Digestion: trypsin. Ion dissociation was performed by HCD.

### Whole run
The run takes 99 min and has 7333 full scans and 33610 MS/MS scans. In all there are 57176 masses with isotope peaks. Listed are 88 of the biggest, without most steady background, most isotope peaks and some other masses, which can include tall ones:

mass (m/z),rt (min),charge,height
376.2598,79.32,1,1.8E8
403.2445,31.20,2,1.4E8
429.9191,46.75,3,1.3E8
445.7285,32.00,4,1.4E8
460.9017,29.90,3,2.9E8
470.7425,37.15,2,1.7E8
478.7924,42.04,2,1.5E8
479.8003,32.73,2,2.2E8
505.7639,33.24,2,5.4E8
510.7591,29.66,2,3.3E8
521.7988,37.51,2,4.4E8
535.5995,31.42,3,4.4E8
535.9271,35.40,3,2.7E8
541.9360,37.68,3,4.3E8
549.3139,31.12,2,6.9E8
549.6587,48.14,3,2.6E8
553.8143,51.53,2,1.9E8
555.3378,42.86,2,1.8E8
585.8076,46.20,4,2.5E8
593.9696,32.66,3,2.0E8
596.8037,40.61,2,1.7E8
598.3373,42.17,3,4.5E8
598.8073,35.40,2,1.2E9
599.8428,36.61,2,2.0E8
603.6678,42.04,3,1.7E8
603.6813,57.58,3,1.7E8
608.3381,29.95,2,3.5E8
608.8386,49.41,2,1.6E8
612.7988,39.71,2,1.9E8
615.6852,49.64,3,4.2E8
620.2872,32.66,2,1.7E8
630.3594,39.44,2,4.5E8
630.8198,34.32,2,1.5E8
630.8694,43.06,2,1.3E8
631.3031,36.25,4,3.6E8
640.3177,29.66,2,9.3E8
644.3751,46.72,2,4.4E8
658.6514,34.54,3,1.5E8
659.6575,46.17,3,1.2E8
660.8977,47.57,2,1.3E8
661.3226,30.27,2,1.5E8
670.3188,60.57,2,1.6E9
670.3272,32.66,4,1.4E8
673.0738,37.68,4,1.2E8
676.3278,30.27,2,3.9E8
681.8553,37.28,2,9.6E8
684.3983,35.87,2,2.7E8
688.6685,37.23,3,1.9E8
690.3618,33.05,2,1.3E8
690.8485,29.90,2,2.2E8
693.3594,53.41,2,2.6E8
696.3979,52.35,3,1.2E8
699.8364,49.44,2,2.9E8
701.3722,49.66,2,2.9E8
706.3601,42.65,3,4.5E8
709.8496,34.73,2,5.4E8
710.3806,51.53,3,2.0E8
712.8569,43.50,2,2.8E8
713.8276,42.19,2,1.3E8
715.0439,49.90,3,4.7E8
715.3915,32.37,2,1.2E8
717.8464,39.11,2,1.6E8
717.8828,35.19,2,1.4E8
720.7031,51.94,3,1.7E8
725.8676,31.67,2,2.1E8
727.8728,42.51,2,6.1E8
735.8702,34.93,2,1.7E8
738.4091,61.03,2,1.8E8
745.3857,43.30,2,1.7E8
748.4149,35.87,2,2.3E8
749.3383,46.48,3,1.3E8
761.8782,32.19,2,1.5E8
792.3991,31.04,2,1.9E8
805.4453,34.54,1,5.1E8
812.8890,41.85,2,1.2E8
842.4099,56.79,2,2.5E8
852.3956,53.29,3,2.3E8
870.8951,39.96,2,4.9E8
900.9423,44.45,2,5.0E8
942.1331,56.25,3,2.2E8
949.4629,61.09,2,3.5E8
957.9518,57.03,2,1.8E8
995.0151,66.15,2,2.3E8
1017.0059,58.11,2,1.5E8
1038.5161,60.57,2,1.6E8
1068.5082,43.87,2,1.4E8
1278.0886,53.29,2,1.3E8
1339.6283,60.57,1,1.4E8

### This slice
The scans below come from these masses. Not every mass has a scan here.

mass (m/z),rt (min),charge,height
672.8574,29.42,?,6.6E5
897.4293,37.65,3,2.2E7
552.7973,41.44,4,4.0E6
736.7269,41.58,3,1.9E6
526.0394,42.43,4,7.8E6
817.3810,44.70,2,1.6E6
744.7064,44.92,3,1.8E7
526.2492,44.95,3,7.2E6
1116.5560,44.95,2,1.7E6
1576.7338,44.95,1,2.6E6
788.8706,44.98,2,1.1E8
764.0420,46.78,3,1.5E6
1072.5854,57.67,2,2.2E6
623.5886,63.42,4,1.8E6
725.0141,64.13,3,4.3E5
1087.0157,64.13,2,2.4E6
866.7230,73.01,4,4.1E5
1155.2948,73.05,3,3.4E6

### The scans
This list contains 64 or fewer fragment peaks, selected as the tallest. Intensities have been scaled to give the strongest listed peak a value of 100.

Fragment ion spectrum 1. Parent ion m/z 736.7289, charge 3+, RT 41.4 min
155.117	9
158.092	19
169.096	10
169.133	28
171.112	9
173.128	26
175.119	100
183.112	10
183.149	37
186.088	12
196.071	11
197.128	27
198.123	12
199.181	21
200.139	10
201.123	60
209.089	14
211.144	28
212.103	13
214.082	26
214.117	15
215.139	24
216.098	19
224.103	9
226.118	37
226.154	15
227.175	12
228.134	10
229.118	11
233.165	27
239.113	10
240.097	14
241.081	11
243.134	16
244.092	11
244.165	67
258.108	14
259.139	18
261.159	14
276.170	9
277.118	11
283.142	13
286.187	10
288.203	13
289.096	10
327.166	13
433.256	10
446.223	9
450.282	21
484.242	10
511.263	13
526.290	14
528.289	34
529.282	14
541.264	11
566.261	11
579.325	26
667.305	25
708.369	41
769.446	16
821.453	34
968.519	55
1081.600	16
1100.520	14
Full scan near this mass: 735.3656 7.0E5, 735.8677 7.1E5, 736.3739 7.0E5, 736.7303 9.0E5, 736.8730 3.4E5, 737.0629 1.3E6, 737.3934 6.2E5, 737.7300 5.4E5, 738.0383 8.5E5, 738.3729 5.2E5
Likeliest peptide: GSSLNKPVSQEIFIEEFKR
ID confidence: fairly high
Annotation: 175.119: y_1, 968.519: y_7, 708.369: y_5, 821.453: y_6, 214.082: b_3-18, 579.325: y_4, 450.282: y_3, 158.092: y_1-17, 1081.600: y_8, 327.166: b_4-18, 541.264: internal-PVSQE, 286.187: y_2-17, 433.256: y_3-17

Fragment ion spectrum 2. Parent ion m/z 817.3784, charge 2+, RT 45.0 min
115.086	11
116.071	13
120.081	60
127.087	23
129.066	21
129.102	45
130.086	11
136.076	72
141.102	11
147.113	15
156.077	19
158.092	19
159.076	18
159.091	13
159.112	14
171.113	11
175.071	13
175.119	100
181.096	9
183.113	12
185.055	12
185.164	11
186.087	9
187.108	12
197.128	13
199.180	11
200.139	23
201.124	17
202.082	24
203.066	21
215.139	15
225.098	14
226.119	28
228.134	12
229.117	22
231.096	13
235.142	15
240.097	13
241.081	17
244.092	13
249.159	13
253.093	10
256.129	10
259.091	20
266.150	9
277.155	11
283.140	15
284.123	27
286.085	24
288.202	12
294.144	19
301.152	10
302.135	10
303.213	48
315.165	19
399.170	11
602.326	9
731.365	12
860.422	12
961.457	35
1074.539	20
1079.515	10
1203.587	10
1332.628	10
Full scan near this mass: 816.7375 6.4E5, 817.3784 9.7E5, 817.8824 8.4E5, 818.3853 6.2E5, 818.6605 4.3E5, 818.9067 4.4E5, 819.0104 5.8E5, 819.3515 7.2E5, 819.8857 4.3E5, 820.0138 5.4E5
Likeliest peptide: DSVEEITEEQLE[+57.0215]R
ID confidence: medium
Annotation: 175.119: y_1, 961.457: y_7, 284.123: b_3-18, 203.066: b_2, 1074.539: y_8, 158.092: y_1-17, 175.071: a_2, 731.365: y_5, 185.055: b_2-18, 1332.628: y_10, 1203.587: y_9, 302.135: b_3, 602.326: y_4

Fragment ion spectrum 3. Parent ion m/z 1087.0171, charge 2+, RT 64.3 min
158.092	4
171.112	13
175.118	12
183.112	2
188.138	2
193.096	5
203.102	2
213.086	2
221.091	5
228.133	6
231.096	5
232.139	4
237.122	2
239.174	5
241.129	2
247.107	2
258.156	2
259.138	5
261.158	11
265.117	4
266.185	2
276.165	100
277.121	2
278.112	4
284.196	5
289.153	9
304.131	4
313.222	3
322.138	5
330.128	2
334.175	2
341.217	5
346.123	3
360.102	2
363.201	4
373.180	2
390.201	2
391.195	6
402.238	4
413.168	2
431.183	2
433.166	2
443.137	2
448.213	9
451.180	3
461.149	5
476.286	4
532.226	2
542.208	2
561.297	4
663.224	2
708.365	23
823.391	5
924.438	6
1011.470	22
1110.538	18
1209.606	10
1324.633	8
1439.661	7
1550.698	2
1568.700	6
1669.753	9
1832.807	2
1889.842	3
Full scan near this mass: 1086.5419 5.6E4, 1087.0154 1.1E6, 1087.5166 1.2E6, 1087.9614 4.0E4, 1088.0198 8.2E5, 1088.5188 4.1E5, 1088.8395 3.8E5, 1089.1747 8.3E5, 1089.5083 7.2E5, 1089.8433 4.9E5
Likeliest peptide: GILGYTEDDVVSTDFIGDTR
ID confidence: high
Annotation: 276.165: y_2, 708.365: y_6, 1011.470: y_9, 1110.538: y_10, 171.112: b_2, 175.118: y_1, 261.158: internal-FI, 1209.606: y_11, 1669.753: y_15, 448.213: y_4, 1324.633: y_12, 1439.661: y_13, 391.195: y_3, 1568.700: y_14, 924.438: y_8, 193.096: internal-GY-28, 231.096: internal-TE, 823.391: y_7, 341.217: b_4, 259.138: y_2-17, 461.149: internal-TEDD, 221.091: internal-GY, 322.138: internal-GYT, 284.196: b_3, 561.297: y_5, 265.117: internal-YT, 158.092: y_1-17, 346.123: internal-TED, 313.222: a_4, 1889.842: y_17, 451.180: internal-GYTE, 247.107: internal-YT-18, 373.180: y_3-18, 334.175: internal-LGY, 330.128: internal-DDV, 213.086: internal-TE-18, 431.183: y_4-17, 203.102: internal-TE-28, 360.102: internal-EDD, 237.122: internal-YT-28, 1550.698: y_14-18, 266.185: b_3-18, 258.156: y_2-18, 1832.807: y_16

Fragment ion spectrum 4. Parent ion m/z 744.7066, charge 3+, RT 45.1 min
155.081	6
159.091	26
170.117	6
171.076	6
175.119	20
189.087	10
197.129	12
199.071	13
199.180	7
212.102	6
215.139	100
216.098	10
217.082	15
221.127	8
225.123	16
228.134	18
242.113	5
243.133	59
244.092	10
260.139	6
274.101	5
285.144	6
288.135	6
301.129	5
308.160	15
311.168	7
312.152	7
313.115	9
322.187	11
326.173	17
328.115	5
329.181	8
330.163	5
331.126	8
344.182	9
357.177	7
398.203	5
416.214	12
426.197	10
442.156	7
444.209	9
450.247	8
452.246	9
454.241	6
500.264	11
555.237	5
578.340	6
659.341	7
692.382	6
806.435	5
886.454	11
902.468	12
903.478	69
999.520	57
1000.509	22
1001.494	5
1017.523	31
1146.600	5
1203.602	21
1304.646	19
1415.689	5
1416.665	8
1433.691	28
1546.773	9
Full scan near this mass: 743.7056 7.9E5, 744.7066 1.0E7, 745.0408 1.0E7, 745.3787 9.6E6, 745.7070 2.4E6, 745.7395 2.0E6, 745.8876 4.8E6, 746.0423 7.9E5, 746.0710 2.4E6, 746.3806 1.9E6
Likeliest peptide: IESEGGLIETWNPNNKQFR
ID confidence: high
Annotation: 215.139: a_2, 903.478: y_7, 243.133: b_2, 1017.523: y_8, 1433.691: y_11, 159.091: immonium W, 1203.602: y_9, 175.119: y_1, 1304.646: y_10, 228.134: internal-GGL, 326.173: internal-IET-18, 225.123: b_2-18, 217.082: internal-ES, 199.071: internal-ES-18, 886.454: y_7-17, 322.187: y_2, 189.087: internal-ES-28, 244.092: internal-EGG, 1546.773: y_12, 452.246: y_7^2, 344.182: internal-IET, 450.247: y_3, 1416.665: y_11-17, 331.126: internal-SEGG, 357.177: internal-EGGL, 312.152: b_3-18, 454.241: internal-PNNK, 288.135: internal-TW, 212.102: internal-NP, 692.382: y_5, 578.340: y_4, 260.139: internal-TW-28, 274.101: internal-SEG, 555.237: b_6-18, 330.163: b_3, 301.129: internal-WN, 1415.689: y_11-18

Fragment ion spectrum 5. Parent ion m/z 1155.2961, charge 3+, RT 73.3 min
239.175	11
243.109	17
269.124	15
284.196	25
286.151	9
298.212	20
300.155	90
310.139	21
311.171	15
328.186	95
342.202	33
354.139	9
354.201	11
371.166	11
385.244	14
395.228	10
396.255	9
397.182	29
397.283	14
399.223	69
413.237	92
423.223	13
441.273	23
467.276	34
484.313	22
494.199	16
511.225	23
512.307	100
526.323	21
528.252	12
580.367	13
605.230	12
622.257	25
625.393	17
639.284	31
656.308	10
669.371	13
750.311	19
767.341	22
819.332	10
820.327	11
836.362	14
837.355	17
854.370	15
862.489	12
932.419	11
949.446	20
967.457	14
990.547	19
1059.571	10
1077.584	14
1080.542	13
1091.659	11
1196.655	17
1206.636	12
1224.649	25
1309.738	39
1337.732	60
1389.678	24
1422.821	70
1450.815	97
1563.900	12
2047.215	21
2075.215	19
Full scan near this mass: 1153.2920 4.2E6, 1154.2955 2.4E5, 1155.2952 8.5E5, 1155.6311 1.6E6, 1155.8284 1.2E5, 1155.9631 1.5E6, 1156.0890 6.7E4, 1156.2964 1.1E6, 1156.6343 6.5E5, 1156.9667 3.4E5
Likeliest peptide: VLDLAIPVNRPGQIQSFLLPGNQNQQSILSGF
ID confidence: fairly high
Annotation: 512.307: b_5, 328.186: b_3, 1389.678: y_13, 441.273: b_4, 484.313: a_5, 2047.215: a_19, 310.139: y_3, 2075.215: b_19, 625.393: b_6, 423.223: y_4, 1091.659: b_10

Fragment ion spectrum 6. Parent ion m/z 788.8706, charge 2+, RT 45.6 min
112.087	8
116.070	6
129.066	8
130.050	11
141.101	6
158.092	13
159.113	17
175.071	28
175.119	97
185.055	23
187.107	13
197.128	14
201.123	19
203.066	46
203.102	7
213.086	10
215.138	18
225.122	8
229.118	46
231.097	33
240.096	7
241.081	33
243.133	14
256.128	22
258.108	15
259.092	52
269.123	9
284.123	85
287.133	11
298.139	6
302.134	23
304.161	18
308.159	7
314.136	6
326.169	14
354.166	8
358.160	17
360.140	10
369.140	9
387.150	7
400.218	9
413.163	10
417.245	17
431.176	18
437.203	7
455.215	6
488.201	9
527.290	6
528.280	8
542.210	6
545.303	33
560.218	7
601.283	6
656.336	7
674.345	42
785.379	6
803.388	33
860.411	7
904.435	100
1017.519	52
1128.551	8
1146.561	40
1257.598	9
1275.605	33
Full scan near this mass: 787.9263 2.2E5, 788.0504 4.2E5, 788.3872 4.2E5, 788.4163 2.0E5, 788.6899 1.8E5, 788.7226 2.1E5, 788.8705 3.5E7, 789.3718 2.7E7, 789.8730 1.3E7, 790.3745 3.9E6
Likeliest peptide: DSVEEITEEQLER
ID confidence: high
Annotation: 904.435: y_7, 175.119: y_1, 284.123: b_3-18, 1017.519: y_8, 259.092: internal-EE, 203.066: b_2, 229.118: internal-VE, 674.345: y_5, 1146.561: y_9, 1275.605: y_10, 241.081: internal-EE-18, 231.097: internal-TE, 545.303: y_4, 803.388: y_6, 175.071: a_2, 302.134: b_3, 185.055: b_2-18, 201.123: internal-VE-28, 215.138: internal-IT, 304.161: y_2, 431.176: b_4, 358.160: internal-VEE, 159.113: internal-SV-28, 417.245: y_3, 258.108: internal-EQ, 197.128: internal-IT-18, 243.133: internal-EI, 158.092: y_1-17, 187.107: internal-SV, 287.133: y_2-17, 213.086: internal-TE-18, 360.140: internal-TEE, 413.163: b_4-18, 1257.598: y_10-18, 369.140: internal-EEQ-18, 400.218: y_3-17, 488.201: internal-TEEQ, 1128.551: y_9-18, 112.087: immonium R-17, 225.122: internal-EI-18, 528.280: y_4-17, 560.218: b_5, 387.150: internal-EEQ, 203.102: internal-TE-28, 656.336: y_5-18, 240.096: internal-EQ-18, 527.290: y_4-18, 542.210: b_5-18, 785.379: y_6-18

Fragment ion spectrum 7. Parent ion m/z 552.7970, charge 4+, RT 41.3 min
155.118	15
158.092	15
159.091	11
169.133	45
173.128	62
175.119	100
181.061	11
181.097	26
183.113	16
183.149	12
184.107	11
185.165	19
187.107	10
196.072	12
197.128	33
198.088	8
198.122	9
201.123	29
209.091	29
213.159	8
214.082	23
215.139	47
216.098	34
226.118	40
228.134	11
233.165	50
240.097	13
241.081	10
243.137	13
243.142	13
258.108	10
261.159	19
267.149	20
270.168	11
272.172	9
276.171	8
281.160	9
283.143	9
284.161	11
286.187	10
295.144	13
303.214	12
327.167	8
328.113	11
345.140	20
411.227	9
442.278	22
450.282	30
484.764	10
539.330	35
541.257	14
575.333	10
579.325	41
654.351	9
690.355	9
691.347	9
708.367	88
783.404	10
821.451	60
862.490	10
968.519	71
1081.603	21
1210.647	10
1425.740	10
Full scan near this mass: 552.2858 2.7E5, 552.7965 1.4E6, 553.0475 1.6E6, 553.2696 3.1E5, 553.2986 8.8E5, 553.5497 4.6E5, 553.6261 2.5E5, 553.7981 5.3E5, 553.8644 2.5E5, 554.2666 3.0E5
The same neutral mass as scan 1, at another charge and at about the same time. Recurring here: that scan's y_1, y_3, y_4, y_5, y_6, y_7 and y_8.
Likeliest peptide: GSSLNKPVSQEIFIEEFKR
ID confidence: high
Annotation: 175.119: y_1, 708.367: y_5, 968.519: y_7, 821.451: y_6, 579.325: y_4, 450.282: y_3, 214.082: b_3-18, 1081.603: y_8, 345.140: internal-SQE, 158.092: y_1-17, 541.257: internal-PVSQE, 303.214: y_2, 284.161: internal-PVS, 1210.647: y_9, 1425.740: y_11, 484.764: y_7^2, 286.187: y_2-17, 281.160: y_4-18^2, 411.227: y_6^2, 691.347: y_5-17, 690.355: y_5-18, 327.167: b_4-18

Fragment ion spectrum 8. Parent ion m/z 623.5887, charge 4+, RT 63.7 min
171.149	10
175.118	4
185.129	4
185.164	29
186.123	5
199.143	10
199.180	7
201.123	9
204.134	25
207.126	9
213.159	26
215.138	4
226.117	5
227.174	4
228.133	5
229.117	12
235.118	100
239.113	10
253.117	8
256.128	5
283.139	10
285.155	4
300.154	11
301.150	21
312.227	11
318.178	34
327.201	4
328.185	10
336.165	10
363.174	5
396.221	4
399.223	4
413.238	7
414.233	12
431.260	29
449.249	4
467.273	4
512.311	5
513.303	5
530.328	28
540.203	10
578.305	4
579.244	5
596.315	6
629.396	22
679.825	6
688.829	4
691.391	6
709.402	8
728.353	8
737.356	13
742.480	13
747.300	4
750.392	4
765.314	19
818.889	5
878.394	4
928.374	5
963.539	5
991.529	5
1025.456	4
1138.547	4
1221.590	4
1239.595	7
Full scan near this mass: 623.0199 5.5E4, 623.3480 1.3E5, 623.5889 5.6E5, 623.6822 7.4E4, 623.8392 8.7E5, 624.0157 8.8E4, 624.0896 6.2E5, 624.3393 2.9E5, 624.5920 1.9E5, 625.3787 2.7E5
Likeliest peptide: no confident match

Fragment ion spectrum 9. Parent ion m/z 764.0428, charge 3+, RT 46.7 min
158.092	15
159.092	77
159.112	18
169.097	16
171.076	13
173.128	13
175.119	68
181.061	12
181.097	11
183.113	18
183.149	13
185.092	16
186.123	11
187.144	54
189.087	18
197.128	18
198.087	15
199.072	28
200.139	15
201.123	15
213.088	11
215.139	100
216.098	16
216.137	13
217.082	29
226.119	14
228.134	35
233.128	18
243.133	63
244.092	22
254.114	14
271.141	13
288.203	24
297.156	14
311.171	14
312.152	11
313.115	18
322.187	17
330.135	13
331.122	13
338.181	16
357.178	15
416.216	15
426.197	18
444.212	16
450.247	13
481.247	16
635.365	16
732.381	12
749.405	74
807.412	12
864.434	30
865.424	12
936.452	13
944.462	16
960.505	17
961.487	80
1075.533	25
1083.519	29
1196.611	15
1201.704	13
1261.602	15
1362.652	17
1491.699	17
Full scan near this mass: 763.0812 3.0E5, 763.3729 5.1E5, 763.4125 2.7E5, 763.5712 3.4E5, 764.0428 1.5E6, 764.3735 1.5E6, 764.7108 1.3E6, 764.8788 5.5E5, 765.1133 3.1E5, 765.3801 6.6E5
Compared with scan 4, this peptide measures about 58.01 Da heavier. Shared peaks include scan 4's b_2, y_1, y_2 and y_3. Moved by the same mass, divided by the ion's charge: that scan's y_7 to 961.487, y_7^2 to 481.247, y_8 to 1075.533, y_9 to 1261.602, y_10 to 1362.652.
Likeliest peptide: IESEGGLIETWNPNNK[+58.0055]QFR
ID confidence: medium
Annotation: 215.139: a_2, 961.487: y_7, 159.092: immonium W, 175.119: y_1, 243.133: b_2, 228.134: internal-GGL, 864.434: y_6, 1075.533: y_8, 244.092: internal-EGG, 322.187: y_2, 1362.652: y_10, 1491.699: y_11, 944.462: y_7-17, 481.247: y_7^2, 1261.602: y_9, 357.178: internal-EGGL, 158.092: y_1-17, 450.247: y_3, 312.152: b_3-18

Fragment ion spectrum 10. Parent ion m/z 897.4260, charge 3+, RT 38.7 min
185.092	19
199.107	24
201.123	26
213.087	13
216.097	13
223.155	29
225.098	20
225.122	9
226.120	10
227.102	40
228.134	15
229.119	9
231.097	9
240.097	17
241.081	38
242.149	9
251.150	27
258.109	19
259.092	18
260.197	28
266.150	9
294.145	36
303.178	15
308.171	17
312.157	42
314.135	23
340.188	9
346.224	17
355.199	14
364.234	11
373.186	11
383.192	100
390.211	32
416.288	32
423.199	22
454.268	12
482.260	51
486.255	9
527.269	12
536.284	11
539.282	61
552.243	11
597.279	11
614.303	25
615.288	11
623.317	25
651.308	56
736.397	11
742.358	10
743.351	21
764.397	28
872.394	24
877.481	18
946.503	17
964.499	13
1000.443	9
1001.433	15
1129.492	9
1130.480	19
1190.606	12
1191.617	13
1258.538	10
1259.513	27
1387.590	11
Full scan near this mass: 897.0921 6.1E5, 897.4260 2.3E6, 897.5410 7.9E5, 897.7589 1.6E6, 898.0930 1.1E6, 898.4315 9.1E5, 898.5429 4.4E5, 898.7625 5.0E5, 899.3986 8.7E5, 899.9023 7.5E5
Likeliest peptide: VEDGLHIISPELQEEEEQ[+0.9840]SHSQR
ID confidence: fairly high
Annotation: 651.308: b_6, 390.211: y_3, 764.397: b_7, 1259.513: y_10, 201.123: a_2, 614.303: y_5, 623.317: a_6, 872.394: y_7, 314.135: internal-SPE, 423.199: internal-DGLH, 743.351: y_6, 1130.480: y_9, 877.481: b_8, 946.503: b_9-18, 308.171: internal-GLH, 1001.433: y_8, 303.178: y_2, 1191.617: b_11+i, 1190.606: b_11, 527.269: y_4, 1387.590: y_11, 736.397: a_7, 364.234: internal-LHI, 373.186: y_3-17, 597.279: y_5-17, 229.119: b_2, 340.188: internal-PEL

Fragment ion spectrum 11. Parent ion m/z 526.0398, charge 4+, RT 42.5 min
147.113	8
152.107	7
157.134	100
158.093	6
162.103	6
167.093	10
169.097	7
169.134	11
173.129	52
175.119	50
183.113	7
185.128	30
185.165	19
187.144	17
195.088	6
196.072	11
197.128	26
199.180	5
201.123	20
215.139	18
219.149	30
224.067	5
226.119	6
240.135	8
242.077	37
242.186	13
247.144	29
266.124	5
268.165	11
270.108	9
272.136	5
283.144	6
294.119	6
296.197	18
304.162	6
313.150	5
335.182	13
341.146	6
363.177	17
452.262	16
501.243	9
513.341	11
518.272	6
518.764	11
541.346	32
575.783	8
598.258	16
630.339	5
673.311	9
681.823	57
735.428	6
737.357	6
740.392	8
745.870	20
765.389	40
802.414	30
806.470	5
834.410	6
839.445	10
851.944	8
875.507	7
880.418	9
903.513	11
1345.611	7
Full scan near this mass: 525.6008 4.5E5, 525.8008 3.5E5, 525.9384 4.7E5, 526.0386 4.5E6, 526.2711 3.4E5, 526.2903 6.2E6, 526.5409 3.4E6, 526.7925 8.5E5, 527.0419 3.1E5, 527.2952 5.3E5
Likeliest peptide: AILTVLKPNDRDSFNLER
ID confidence: low
Alternatives: AILTVLKPDDRNSFNLER (very low)
Annotation, taking the likeliest candidate: 157.134: a_2, 681.823: y_11^2, 175.119: y_1, 765.389: y_6, 185.128: b_2, 802.414: y_13^2, 745.870: y_12^2, 598.258: internal-PNDRD, 518.764: y_8^2, 673.311: y_11-17^2, 880.418: y_7, 851.944: y_14^2, 1345.611: y_11-17, 737.357: y_12-17^2, 158.093: y_1-17, 304.162: y_2

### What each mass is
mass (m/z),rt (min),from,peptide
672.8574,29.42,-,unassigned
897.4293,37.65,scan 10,VEDGLHIISPELQEEEEQ[+0.9840]SHSQR
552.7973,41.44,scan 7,GSSLNKPVSQEIFIEEFKR
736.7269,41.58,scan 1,GSSLNKPVSQEIFIEEFKR
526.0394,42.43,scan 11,AILTVLKPNDRDSFNLER (uncertain)
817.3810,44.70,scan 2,DSVEEITEEQLE[+57.0215]R (uncertain)
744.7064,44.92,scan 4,IESEGGLIETWNPNNKQFR
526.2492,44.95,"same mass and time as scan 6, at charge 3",DSVEEITEEQLER
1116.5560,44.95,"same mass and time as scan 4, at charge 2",IESEGGLIETWNPNNKQFR
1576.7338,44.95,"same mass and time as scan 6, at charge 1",DSVEEITEEQLER
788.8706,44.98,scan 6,DSVEEITEEQLER
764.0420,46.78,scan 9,IESEGGLIETWNPNNK[+58.0055]QFR (uncertain)
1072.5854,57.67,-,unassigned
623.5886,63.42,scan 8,unassigned
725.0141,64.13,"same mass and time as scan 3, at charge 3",GILGYTEDDVVSTDFIGDTR
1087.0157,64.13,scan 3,GILGYTEDDVVSTDFIGDTR
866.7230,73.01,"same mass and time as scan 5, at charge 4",VLDLAIPVNRPGQIQSFLLPGNQNQQSILSGF
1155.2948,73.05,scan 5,VLDLAIPVNRPGQIQSFLLPGNQNQQSILSGF